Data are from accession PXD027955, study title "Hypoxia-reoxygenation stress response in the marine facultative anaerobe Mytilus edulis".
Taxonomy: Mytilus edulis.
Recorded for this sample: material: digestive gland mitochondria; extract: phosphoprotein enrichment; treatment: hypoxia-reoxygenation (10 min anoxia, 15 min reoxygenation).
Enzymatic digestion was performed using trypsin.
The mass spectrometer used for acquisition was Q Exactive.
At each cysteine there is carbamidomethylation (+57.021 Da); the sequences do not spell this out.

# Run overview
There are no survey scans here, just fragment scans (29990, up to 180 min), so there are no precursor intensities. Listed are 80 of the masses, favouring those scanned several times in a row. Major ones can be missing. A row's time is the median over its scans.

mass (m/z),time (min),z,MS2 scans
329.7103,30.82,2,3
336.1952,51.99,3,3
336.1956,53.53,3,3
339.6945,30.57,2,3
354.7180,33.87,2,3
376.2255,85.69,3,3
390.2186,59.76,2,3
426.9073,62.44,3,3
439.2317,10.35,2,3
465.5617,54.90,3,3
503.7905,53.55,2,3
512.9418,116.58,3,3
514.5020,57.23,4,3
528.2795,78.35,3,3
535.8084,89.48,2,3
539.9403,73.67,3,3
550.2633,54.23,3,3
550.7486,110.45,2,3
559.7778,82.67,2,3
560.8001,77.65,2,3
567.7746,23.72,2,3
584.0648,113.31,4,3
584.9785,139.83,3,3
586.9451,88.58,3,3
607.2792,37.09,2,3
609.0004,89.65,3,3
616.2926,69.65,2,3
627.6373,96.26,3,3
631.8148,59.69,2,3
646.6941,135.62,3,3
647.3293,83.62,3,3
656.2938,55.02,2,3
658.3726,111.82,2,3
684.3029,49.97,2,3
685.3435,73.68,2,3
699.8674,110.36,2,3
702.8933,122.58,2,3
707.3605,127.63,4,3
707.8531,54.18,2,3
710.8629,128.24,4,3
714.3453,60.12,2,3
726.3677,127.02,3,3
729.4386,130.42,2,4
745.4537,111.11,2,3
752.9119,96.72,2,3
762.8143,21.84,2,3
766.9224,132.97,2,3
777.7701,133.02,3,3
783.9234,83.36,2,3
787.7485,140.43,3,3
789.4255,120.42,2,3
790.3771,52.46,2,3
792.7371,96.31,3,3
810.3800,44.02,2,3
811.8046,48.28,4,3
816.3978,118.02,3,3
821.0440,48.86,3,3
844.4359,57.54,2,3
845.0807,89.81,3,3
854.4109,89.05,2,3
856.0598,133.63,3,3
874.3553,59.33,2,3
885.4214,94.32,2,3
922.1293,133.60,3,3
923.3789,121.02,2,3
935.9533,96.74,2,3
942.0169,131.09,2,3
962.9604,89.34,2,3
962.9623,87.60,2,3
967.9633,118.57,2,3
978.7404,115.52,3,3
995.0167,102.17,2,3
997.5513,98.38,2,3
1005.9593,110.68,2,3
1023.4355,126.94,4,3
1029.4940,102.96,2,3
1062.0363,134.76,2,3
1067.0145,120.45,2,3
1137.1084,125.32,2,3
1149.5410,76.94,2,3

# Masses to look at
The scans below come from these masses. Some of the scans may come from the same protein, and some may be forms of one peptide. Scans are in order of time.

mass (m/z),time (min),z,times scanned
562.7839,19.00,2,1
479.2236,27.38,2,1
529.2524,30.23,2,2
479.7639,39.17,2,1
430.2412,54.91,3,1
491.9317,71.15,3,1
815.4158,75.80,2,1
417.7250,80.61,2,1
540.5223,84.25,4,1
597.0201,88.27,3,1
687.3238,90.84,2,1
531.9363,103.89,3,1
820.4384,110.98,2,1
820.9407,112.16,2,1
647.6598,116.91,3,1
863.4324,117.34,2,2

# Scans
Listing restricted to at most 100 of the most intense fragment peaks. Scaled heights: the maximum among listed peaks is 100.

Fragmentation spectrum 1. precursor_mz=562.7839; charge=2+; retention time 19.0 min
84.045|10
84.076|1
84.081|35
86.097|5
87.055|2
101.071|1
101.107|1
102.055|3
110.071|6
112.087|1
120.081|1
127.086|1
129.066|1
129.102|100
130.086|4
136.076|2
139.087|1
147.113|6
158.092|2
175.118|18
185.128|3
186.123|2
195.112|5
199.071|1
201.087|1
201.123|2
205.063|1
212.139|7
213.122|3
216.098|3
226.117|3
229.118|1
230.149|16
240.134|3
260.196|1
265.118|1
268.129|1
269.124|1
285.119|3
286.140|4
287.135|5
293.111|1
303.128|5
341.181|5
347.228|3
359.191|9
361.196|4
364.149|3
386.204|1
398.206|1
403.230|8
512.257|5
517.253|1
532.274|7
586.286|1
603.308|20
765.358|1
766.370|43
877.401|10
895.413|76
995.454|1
Putative peptide: TKEYAEVER
Posterior probability: 0.99
Fragment assignments:
- 84.045: imm E-H2O
- 84.081: imm K-NH3
- 101.107: imm K
- 102.055: imm E
- 112.087: imm R-NH3
- 136.076: imm Y
- 158.092: y1-NH3
- 175.118: y1
- 201.087: internal AE
- 201.123: internal EV-CO
- 212.139: b2-H2O
- 213.122: b2-NH3
- 229.118: internal EV
- 230.149: b2
- 265.118: internal EY-CO
- 287.135: y2-NH3
- 293.111: internal EY
- 341.181: b3-H2O
- 359.191: b3
- 364.149: internal EYA
- 386.204: y3-NH3
- 403.230: y3
- 512.257: y8^2+
- 532.274: y4
- 586.286: y5-NH3
- 603.308: y5
- 766.370: y6
- 877.401: y7-H2O
- 895.413: y7

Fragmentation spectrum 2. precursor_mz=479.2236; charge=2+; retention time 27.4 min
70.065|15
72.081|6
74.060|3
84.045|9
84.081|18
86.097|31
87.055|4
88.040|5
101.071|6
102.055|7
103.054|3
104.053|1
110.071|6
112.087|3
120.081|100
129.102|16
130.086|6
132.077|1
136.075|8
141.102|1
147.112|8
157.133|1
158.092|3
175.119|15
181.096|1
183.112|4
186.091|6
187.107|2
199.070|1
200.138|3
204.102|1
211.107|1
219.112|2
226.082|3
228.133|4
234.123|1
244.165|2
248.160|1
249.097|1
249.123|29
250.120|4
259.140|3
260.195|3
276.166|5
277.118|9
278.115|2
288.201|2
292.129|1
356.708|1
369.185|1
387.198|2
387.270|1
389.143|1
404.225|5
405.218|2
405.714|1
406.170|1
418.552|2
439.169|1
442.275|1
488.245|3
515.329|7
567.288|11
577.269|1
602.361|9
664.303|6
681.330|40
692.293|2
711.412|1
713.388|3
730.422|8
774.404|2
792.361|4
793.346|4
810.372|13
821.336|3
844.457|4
Putative peptide: FENYQTR
Posterior probability: 0.99
Fragment assignments:
- 74.060: imm T
- 84.045: imm E-H2O
- 87.055: imm N
- 101.071: imm Q
- 102.055: imm E
- 112.087: imm R-NH3
- 120.081: imm F
- 136.075: imm Y
- 158.092: y1-NH3
- 175.119: y1
- 249.123: a2
- 250.120: internal NY-CO
- 259.140: y2-NH3
- 276.166: y2
- 277.118: b2
- 278.115: internal NY
- 292.129: internal YQ
- 387.198: y3-NH3
- 404.225: y3
- 406.170: internal NYQ
- 567.288: y4
- 664.303: y5-NH3
- 681.330: y5
- 792.361: y6-H2O
- 793.346: y6-NH3
- 810.372: y6

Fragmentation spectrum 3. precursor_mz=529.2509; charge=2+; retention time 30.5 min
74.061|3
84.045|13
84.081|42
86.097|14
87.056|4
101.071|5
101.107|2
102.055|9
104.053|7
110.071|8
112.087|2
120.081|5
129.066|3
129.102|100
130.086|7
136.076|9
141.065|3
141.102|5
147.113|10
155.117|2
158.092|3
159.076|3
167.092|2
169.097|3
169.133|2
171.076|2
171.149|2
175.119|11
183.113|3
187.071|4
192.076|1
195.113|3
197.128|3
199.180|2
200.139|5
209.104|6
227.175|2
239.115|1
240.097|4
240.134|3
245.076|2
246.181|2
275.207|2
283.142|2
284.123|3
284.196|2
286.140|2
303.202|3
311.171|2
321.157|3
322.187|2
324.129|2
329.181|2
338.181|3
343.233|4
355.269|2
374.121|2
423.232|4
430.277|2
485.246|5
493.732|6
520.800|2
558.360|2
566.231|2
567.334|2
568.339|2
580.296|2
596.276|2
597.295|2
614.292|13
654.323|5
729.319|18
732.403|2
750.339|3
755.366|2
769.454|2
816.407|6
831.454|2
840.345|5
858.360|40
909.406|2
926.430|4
Putative peptide: AKEDEFYR
Posterior probability: 0.99
Fragment assignments:
- 84.045: imm E-H2O
- 84.081: imm K-NH3
- 101.107: imm K
- 102.055: imm E
- 112.087: imm R-NH3
- 120.081: imm F
- 136.076: imm Y
- 158.092: y1-NH3
- 175.119: y1
- 183.113: b2-NH3
- 200.139: b2
- 311.171: b3-H2O
- 321.157: y2-NH3
- 329.181: b3
- 338.181: y2
- 374.121: internal EDE
- 485.246: y3
- 493.732: y7^2+
- 596.276: y4-H2O
- 614.292: y4
- 729.319: y5
- 840.345: y6-H2O
- 858.360: y6

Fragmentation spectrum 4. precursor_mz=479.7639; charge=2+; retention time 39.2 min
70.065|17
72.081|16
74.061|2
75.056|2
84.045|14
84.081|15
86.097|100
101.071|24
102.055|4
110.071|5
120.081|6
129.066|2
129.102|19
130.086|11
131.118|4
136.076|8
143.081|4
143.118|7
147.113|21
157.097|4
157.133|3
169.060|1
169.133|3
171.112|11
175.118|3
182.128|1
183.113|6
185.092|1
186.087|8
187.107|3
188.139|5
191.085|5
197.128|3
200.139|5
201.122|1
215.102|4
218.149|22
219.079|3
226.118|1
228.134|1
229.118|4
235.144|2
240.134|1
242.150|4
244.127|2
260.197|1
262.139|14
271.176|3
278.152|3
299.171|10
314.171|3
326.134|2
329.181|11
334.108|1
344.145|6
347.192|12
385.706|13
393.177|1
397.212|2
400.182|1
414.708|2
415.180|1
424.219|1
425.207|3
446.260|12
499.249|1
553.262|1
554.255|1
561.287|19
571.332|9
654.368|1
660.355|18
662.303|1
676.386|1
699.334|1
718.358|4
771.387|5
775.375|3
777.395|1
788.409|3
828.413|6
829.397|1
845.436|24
Putative peptide: LGQVDVEAK
Posterior probability: 0.99
Fragment assignments:
- 72.081: imm V
- 84.045: imm E-H2O
- 84.081: imm K-NH3
- 86.097: imm L/I
- 101.071: imm Q
- 102.055: imm E
- 129.102: y1-H2O
- 130.086: y1-NH3
- 143.118: a2
- 147.113: y1
- 171.112: b2
- 186.087: internal GQ
- 187.107: internal VD-CO
- 200.139: y2-H2O
- 201.122: y2-NH3
- 215.102: internal VD
- 218.149: y2
- 228.134: internal QV
- 229.118: internal VE
- 271.176: a3
- 299.171: b3
- 314.171: internal VDV
- 326.134: internal DVE-H2O
- 329.181: y3-H2O
- 344.145: internal DVE
- 347.192: y3
- 385.706: y7-H2O^2+
- 400.182: internal GQVD
- 414.708: y8-NH3^2+
- 415.180: internal DVEA
- 446.260: y4
- 561.287: y5
- 660.355: y6
- 771.387: y7-NH3
- 788.409: y7
- 828.413: y8-NH3
- 845.436: y8

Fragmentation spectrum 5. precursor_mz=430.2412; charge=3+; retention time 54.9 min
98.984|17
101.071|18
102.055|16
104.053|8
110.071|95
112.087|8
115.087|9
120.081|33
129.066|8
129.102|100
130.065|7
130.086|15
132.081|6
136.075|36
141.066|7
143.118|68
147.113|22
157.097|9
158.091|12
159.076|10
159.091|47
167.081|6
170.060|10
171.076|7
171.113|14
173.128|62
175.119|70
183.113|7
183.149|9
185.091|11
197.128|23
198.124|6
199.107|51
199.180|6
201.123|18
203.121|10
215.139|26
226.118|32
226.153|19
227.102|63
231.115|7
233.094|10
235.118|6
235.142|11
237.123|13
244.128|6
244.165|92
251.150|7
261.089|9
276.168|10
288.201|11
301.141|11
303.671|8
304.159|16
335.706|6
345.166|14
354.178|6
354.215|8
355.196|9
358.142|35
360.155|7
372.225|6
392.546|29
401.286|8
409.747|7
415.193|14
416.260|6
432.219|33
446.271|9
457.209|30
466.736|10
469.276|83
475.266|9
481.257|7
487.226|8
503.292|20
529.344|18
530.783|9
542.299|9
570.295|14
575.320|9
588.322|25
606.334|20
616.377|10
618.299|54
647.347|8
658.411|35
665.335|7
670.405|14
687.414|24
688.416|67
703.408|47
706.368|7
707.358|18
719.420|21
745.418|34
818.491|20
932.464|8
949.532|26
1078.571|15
Putative peptide: IPEMVIHPQPK
Posterior probability: 0.99
Fragment assignments:
- 101.071: imm Q
- 102.055: imm E
- 104.053: imm M
- 110.071: imm H
- 129.102: y1-H2O
- 130.086: y1-NH3
- 147.113: y1
- 183.149: a2
- 226.153: y2-H2O
- 235.142: y4^2+
- 244.165: y2
- 303.671: y5^2+
- 354.215: y3-H2O
- 355.196: y3-NH3
- 358.142: internal PEM
- 372.225: y3
- 392.546: y10^3+
- 409.747: y7^2+
- 457.209: internal PEMV
- 469.276: y4
- 475.266: y8^2+
- 481.257: internal MVIH
- 530.783: y9-H2O^2+
- 542.299: a5
- 570.295: b5
- 588.322: y10^2+
- 606.334: y5
- 707.358: internal PEMVIH
- 719.420: y6
- 818.491: y7
- 949.532: y8
- 1078.571: y9

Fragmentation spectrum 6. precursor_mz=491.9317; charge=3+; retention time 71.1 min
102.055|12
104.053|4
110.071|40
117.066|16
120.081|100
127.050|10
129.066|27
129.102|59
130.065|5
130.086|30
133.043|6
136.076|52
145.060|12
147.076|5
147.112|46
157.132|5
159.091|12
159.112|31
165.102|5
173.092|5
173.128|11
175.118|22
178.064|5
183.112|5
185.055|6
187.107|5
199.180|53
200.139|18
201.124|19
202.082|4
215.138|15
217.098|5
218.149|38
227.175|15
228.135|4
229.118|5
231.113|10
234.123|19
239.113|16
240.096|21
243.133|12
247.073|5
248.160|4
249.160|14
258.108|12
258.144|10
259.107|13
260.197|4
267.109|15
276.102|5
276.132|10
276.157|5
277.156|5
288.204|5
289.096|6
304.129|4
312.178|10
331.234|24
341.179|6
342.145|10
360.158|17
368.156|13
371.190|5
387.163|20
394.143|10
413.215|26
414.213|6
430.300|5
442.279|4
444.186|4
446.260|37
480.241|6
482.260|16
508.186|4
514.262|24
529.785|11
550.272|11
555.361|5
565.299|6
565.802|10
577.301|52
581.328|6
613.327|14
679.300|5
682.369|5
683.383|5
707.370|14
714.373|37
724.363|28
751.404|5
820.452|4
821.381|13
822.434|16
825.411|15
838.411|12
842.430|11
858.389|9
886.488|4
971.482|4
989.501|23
Putative peptide: ILEQFQTVTHEK isolated at M+1
Posterior probability: 0.99
Fragment assignments:
- 102.055: imm E
- 110.071: imm H
- 120.081: imm F
- 129.102: y1-H2O
- 130.086: y1-NH3
- 147.112: y1
- 199.180: a2
- 227.175: b2
- 258.144: y2-H2O
- 276.157: y2
- 368.156: internal THE
- 371.190: internal LEQ
- 413.215: y3
- 514.262: y4
- 550.272: y9-H2O^2+
- 613.327: y5
- 714.373: y6
- 825.411: y7-NH3
- 842.430: y7
- 971.482: y8-H2O
- 989.501: y8

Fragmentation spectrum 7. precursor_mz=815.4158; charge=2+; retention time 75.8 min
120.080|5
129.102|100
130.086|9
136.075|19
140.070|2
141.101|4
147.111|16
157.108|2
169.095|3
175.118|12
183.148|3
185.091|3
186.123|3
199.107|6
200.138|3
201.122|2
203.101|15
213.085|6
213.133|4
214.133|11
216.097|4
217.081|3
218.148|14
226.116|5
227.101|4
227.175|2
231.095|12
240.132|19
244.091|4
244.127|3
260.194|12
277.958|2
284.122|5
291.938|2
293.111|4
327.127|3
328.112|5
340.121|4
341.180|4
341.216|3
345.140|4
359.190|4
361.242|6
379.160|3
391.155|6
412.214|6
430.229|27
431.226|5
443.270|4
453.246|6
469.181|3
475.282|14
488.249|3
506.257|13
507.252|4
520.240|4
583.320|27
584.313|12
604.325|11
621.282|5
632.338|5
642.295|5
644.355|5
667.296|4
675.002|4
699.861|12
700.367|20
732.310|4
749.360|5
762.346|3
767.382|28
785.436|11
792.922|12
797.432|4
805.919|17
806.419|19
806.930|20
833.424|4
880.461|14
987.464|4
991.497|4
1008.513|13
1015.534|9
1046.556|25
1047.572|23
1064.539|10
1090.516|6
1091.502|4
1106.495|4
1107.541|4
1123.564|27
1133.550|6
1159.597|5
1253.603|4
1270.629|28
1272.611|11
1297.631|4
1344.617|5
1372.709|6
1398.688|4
Putative peptide: TEKFDQIYENTLK isolated at M+1
Posterior probability: 0.99
Fragment assignments:
- 120.080: imm F
- 129.102: y1-H2O
- 130.086: y1-NH3
- 136.075: imm Y
- 147.111: y1
- 203.101: a2
- 213.085: b2-H2O
- 231.095: b2
- 260.194: y2
- 327.127: internal ENT-H2O
- 341.180: b3-H2O
- 345.140: internal ENT
- 359.190: b3
- 361.242: y3
- 391.155: internal FDQ
- 475.282: y4
- 488.249: b4-H2O
- 506.257: b4
- 604.325: y5
- 621.282: b5
- 699.861: y11^2+
- 700.367: y11^2+ isotope
- 732.310: b6-NH3
- 767.382: y6
- 880.461: y7
- 991.497: y8-NH3
- 1123.564: y9
- 1253.603: y10-NH3
- 1270.629: y10

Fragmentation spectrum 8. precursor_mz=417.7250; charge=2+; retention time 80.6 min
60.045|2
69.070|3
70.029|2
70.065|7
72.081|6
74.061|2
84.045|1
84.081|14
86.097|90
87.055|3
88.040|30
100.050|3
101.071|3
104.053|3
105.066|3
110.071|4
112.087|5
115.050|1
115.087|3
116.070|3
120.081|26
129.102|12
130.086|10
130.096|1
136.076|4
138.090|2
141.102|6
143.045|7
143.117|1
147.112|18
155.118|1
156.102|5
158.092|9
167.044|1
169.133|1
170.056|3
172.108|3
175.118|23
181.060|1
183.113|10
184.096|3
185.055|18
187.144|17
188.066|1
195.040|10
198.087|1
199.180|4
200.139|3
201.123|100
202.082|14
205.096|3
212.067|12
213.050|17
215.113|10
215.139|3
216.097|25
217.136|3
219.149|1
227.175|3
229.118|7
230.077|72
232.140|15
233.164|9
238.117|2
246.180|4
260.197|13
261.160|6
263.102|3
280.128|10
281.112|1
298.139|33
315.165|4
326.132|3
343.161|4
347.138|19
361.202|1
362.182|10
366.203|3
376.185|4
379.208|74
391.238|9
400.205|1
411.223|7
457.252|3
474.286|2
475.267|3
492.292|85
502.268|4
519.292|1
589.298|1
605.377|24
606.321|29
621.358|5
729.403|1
Putative peptide: DNILFGR
Posterior probability: 0.90
Fragment assignments:
- 86.097: imm L/I
- 87.055: imm N
- 88.040: a1
- 112.087: imm R-NH3
- 120.081: imm F
- 158.092: y1-NH3
- 175.118: y1
- 199.180: internal IL-CO
- 202.082: a2
- 205.096: internal FG
- 212.067: b2-H2O
- 213.050: b2-NH3
- 215.113: y2-NH3
- 227.175: internal IL
- 230.077: b2
- 232.140: y2
- 233.164: internal LF-CO
- 261.160: internal LF
- 315.165: a3
- 326.132: b3-NH3
- 343.161: b3
- 362.182: y3-NH3
- 379.208: y3
- 475.267: y4-NH3
- 492.292: y4
- 605.377: y5

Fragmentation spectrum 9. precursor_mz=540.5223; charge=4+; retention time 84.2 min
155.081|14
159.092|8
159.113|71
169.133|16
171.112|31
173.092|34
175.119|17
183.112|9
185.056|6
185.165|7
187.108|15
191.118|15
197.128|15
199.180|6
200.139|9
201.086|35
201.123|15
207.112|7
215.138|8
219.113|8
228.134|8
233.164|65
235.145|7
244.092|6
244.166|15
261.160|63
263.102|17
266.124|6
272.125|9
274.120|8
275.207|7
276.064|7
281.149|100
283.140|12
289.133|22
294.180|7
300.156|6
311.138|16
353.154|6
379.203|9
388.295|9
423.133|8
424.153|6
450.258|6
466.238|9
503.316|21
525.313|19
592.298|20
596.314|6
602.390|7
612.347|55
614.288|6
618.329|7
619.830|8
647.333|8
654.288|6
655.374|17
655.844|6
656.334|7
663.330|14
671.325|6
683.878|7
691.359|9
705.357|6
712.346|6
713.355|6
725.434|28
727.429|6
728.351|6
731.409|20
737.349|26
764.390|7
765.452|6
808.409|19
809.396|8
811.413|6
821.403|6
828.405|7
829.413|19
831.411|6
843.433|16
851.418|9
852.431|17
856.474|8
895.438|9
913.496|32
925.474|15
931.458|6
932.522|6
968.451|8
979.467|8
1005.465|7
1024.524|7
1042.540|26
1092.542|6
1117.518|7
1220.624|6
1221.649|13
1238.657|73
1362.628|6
Putative peptide: VAEAFDCKPVEGMLSHQLK
Posterior probability: 0.99
Fragment assignments:
- 171.112: b2
- 272.125: internal AEA
- 300.156: b3
- 353.154: internal SHQ
- 423.133: internal FDC
- 466.238: internal LSHQ
- 525.313: y4
- 612.347: y5
- 619.830: y11^2+
- 683.878: y12^2+
- 725.434: y6
- 821.403: y14^2+
- 856.474: y7
- 913.496: y8
- 1024.524: y9-H2O
- 1042.540: y9
- 1117.518: b10
- 1220.624: y11-H2O
- 1221.649: y11-NH3
- 1238.657: y11

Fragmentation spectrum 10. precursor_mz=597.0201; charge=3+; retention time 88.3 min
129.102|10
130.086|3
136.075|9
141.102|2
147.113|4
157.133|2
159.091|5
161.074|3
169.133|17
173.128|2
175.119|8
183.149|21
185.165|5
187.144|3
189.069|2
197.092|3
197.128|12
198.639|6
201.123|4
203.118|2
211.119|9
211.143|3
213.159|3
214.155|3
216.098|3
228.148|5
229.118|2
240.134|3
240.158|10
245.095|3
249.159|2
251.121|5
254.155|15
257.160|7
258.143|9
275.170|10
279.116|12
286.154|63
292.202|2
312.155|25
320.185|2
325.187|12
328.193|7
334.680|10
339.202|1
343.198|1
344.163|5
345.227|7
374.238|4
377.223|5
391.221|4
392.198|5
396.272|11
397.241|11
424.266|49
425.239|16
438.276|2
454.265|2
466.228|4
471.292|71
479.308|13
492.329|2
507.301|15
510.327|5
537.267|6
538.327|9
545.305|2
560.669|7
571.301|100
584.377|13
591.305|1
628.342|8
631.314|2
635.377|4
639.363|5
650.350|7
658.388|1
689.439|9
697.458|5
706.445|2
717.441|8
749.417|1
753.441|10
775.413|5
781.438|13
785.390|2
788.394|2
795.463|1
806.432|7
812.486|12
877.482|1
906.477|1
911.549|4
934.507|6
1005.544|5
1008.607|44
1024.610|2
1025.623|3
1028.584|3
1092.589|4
Putative peptide: ARPVM(+15.99)PLPVDILPVQK
Posterior probability: 0.99
Fragment assignments:
- 129.102: y1-H2O
- 130.086: y1-NH3
- 147.113: y1
- 169.133: internal PV-CO
- 183.149: internal PL-CO
- 197.128: internal PV
- 201.123: internal DI-CO
- 211.119: b2-NH3
- 211.143: internal PL
- 228.148: b2
- 229.118: internal DI
- 245.095: internal M(+15.99)P
- 257.160: y2-H2O
- 258.143: y2-NH3
- 275.170: y2
- 286.154: b5^2+
- 312.155: internal PVD
- 325.187: internal PVQ
- 334.680: b6^2+
- 344.163: internal PVM(+15.99)
- 374.238: y3
- 391.221: b7^2+
- 396.272: a4
- 424.266: b4
- 425.239: internal LPVD
- 454.265: y4-NH3
- 471.292: y4
- 507.301: b5-CH4SO
- 571.301: b5
- 584.377: y5
- 635.377: internal PLPVDI
- 650.350: b6-H2O
- 697.458: y6
- 717.441: b7-CH4SO
- 753.441: a7
- 781.438: b7
- 795.463: y7-NH3
- 812.486: y7
- 911.549: y8
- 1008.607: y9
- 1028.584: b10-CH4SO
- 1092.589: b10

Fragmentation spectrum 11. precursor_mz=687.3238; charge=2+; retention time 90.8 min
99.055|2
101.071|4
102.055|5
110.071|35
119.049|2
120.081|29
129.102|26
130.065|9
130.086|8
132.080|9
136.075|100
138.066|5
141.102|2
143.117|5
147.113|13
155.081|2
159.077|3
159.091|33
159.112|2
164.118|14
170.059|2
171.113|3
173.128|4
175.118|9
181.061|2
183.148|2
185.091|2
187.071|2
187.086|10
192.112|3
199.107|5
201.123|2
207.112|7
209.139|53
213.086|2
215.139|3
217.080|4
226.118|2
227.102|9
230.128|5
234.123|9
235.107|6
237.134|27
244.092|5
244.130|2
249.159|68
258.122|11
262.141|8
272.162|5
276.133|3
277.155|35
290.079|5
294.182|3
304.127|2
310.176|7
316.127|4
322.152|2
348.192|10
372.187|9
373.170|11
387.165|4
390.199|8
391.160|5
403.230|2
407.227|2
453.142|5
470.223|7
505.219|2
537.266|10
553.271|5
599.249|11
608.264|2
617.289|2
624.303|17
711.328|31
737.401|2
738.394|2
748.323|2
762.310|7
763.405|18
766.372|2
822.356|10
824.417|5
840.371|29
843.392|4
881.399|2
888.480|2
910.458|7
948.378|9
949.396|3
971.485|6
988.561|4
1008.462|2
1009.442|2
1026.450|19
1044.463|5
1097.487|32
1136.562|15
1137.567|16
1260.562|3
Putative peptide: LYAWESSFQDK
Posterior probability: 0.99
Fragment assignments:
- 101.071: imm Q
- 102.055: imm E
- 120.081: imm F
- 129.102: y1-H2O
- 130.086: y1-NH3
- 136.075: imm Y
- 147.113: y1
- 159.091: imm W
- 207.112: internal YA-CO
- 217.080: internal ES
- 230.128: internal AW-CO
- 235.107: internal YA
- 244.092: internal QD
- 244.130: y2-H2O
- 249.159: a2
- 258.122: internal AW
- 262.141: y2
- 276.133: internal FQ
- 277.155: b2
- 316.127: internal WE
- 348.192: b3
- 372.187: y3-H2O
- 373.170: y3-NH3
- 387.165: internal AWE
- 390.199: y3
- 391.160: internal FQD
- 505.219: y8-NH3^2+
- 537.266: y4
- 624.303: y5
- 711.328: y6
- 822.356: y7-H2O
- 840.371: y7
- 1026.450: y8
- 1097.487: y9
- 1260.562: y10

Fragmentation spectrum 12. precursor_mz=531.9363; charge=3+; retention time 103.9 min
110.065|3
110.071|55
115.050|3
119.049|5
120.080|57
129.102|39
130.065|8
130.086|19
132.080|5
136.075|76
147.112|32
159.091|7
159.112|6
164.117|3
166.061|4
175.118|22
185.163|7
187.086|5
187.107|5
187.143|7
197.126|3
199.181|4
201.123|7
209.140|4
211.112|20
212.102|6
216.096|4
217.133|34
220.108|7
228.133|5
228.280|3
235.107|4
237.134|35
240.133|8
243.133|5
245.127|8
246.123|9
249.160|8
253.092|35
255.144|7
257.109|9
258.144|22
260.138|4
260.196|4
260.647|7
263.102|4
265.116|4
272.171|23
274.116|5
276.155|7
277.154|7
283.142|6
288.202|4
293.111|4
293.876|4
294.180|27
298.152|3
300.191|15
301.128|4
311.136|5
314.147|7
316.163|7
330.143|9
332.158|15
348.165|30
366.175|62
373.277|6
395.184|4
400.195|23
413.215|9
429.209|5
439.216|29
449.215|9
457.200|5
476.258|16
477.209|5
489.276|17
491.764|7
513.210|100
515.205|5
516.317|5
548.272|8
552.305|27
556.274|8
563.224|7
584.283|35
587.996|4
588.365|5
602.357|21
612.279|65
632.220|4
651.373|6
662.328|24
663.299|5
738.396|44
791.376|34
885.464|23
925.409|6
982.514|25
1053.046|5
Putative peptide: HDLM(+15.99)VPFSVLYEK
Posterior probability: 0.99
Fragment assignments:
- 110.071: imm H
- 120.080: imm F
- 129.102: y1-H2O
- 130.086: y1-NH3
- 136.075: imm Y
- 147.112: y1
- 159.112: internal SV-CO
- 187.107: internal SV
- 197.126: internal VP
- 217.133: internal PF-CO
- 235.107: internal FS
- 245.127: internal PF
- 249.160: internal LY-CO
- 253.092: b2
- 257.109: b4^2+
- 258.144: y2-H2O
- 265.116: internal YE-CO
- 276.155: y2
- 277.154: internal LY
- 293.111: internal YE
- 300.191: internal SVL
- 314.147: internal PFS-H2O
- 332.158: internal PFS
- 348.165: b3-H2O
- 366.175: b3
- 439.216: y3
- 449.215: b4-CH4SO
- 491.764: y8^2+
- 513.210: b4
- 552.305: y4
- 584.283: a5
- 612.279: b5
- 651.373: y5
- 738.396: y6
- 885.464: y7
- 925.409: b8-H2O
- 982.514: y8

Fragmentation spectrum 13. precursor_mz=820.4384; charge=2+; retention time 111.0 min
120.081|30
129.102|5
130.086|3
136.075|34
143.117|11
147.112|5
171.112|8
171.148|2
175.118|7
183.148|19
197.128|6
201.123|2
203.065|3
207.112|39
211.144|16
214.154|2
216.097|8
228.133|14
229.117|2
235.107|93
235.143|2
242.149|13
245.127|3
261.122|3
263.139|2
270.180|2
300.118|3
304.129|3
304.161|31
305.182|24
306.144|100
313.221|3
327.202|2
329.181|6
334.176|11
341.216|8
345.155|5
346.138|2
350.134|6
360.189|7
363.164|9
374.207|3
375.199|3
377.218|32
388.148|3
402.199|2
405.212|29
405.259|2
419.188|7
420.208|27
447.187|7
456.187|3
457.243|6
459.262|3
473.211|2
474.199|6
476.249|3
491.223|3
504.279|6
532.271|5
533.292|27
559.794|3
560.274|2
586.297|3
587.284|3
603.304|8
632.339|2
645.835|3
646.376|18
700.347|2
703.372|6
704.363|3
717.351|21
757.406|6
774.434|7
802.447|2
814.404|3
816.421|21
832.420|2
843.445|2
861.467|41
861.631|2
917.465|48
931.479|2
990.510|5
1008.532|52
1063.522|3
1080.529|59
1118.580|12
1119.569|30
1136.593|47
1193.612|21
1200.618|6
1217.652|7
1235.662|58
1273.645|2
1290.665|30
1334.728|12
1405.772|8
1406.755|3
Putative peptide: none found

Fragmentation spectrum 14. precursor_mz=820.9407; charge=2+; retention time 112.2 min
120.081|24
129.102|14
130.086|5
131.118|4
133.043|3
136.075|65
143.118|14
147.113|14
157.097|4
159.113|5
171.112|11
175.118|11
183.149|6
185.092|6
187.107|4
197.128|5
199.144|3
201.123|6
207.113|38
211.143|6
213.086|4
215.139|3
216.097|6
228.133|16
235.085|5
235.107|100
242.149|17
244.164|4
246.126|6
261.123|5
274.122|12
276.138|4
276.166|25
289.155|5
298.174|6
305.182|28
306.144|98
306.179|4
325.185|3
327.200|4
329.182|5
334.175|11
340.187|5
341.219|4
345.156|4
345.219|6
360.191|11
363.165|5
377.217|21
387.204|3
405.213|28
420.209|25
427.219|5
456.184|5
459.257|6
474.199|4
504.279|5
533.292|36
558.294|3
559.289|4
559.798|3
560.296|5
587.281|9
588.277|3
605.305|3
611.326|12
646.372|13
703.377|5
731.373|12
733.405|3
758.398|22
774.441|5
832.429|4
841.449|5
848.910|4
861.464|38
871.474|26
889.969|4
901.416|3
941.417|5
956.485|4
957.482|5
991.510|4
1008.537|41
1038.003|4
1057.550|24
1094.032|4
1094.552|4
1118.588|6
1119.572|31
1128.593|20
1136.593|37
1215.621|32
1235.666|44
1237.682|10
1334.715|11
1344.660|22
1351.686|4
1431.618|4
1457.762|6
Putative peptide: unidentified

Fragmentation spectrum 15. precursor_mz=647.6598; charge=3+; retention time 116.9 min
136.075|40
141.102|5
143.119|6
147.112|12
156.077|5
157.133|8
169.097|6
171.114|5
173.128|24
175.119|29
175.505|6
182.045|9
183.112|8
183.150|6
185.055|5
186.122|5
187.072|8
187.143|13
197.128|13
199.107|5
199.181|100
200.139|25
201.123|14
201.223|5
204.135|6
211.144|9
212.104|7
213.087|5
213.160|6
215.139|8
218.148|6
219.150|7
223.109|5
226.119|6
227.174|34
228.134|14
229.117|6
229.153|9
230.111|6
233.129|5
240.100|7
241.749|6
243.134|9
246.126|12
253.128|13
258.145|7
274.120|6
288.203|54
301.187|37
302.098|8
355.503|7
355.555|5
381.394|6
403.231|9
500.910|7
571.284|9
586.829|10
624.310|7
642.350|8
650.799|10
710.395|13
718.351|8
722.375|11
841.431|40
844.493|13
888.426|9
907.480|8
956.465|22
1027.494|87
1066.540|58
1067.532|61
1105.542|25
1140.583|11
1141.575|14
Putative peptide: IIIDGECIADMGLHDLR
Posterior probability: 0.99
Fragment assignments:
- 175.119: y1
- 199.181: a2
- 227.174: b2
- 288.203: y2
- 302.098: internal DGE
- 403.231: y3
- 650.799: y11^2+
- 710.395: y6
- 841.431: y7
- 956.465: y8
- 1027.494: y9
- 1140.583: y10

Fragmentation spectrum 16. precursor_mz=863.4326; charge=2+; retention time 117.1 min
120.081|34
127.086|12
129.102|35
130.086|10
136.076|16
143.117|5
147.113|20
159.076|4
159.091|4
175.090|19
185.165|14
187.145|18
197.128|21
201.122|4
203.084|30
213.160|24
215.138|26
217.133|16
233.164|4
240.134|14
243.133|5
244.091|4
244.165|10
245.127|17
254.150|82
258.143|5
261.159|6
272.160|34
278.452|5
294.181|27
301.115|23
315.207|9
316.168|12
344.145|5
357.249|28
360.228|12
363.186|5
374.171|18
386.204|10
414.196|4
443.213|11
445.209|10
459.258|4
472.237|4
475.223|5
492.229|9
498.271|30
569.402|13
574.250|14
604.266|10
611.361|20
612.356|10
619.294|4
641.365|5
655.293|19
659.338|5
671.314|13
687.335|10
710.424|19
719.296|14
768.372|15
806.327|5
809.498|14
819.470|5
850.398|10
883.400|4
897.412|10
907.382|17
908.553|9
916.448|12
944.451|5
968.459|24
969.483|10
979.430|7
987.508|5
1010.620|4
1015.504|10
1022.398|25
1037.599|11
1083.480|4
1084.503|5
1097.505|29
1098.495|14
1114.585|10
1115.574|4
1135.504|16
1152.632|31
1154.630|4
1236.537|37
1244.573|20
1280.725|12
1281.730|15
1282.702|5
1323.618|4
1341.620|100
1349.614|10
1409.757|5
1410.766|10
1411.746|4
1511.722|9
Putative peptide: ITGLPFEAELYESEK
Posterior probability: 0.99
Fragment assignments:
- 120.081: imm F
- 129.102: y1-H2O
- 130.086: y1-NH3
- 136.076: imm Y
- 147.113: y1
- 187.145: a2
- 197.128: b2-H2O
- 215.138: b2
- 244.165: a3
- 254.150: b3-H2O
- 258.143: y2-H2O
- 272.160: b3
- 363.186: y3
- 374.171: internal PFE
- 443.213: internal EAEL
- 492.229: y4
- 574.250: internal PFEAE
- 611.361: b6-H2O
- 655.293: y5
- 671.314: y11^2+
- 687.335: internal PFEAEL
- 768.372: y6
- 897.412: y7
- 968.459: y8
- 1097.505: y9
- 1244.573: y10
- 1323.618: y11-H2O
- 1341.620: y11
- 1511.722: y13
Likely interfering peptide: AMIEKDEVVVIGFFK/2 at m/z 862.97, with b2 203.084, y2 294.181, b3 316.168, b4 445.209, y4 498.271, y6 710.424, b8 916.448, y9 1037.599, b10 1114.585, y10 1152.632, y11 1280.725, y12 1409.757

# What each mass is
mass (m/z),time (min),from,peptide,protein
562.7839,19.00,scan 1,TKEYAEVER,ABC-type glutathione-S-conjugate transporter (A0A8S3PYI9)
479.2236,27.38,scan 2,FENYQTR,ABC-type glutathione-S-conjugate transporter (A0A8S3PYI9)
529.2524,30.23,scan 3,AKEDEFYR,Small ribosomal subunit protein uS9m (A0A8S3VC88)
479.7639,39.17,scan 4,LGQVDVEAK,Small ribosomal subunit protein uS9m (A0A8S3VC88)
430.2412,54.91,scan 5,IPEMVIHPQPK,YidC (A0A8S3UXP7)
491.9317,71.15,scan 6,ILEQFQTVTHEK isolated at M+1,ABC-type glutathione-S-conjugate transporter (A0A8S3PYI9)
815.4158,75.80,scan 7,TEKFDQIYENTLK isolated at M+1,Small ribosomal subunit protein uS9m (A0A8S3VC88)
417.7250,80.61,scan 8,DNILFGR,ABC-type glutathione-S-conjugate transporter (A0A8S3PYI9)
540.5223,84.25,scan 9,VAEAFDCKPVEGMLSHQLK,"Proliferation-associated protein 2G4,Proliferation-associated protein A,Curved DNA-binding protein,ERBB-3 BINDING PROTEIN 1 (A0A8S3QZ18)"
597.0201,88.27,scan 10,ARPVM(+15.99)PLPVDILPVQK,Small ribosomal subunit protein uS9m (A0A8S3VC88)
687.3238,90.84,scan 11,LYAWESSFQDK,ABC-type glutathione-S-conjugate transporter (A0A8S3PYI9)
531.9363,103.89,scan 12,HDLM(+15.99)VPFSVLYEK,"Proliferation-associated protein 2G4,Proliferation-associated protein A,Curved DNA-binding protein,ERBB-3 BINDING PROTEIN 1 (A0A8S3QZ18)"
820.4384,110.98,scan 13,unassigned,-
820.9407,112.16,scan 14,unassigned,-
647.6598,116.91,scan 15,IIIDGECIADMGLHDLR,ABC-type glutathione-S-conjugate transporter (A0A8S3PYI9)
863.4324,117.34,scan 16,ITGLPFEAELYESEK,"Proliferation-associated protein 2G4,Proliferation-associated protein A,Curved DNA-binding protein,ERBB-3 BINDING PROTEIN 1 (A0A8S3QZ18)"

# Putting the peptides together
- Scans 1, 2, 6, 8, 11 and 15: 6 peptides of ABC-type glutathione-S-conjugate transporter (MEDL_3617, A0A8S3PYI9). These scans cover residues 166-176, 369-375, 540-551, 912-920, 943-949 and 999-1015 of its 1181 residues.
- Scans 3, 4, 7 and 10: 4 peptides of Small ribosomal subunit protein uS9m (MEDL_66550, A0A8S3VC88). These scans cover residues 131-146, 184-204 and 334-342 of its 407 residues.
- Scans 9, 12 and 16: 3 peptides of Proliferation-associated protein 2G4,Proliferation-associated protein A,Curved DNA-binding protein,ERBB-3 BINDING PROTEIN 1 (MEDL_14634, A0A8S3QZ18). These scans cover residues 172-190, 297-309 and 331-345 of its 387 residues.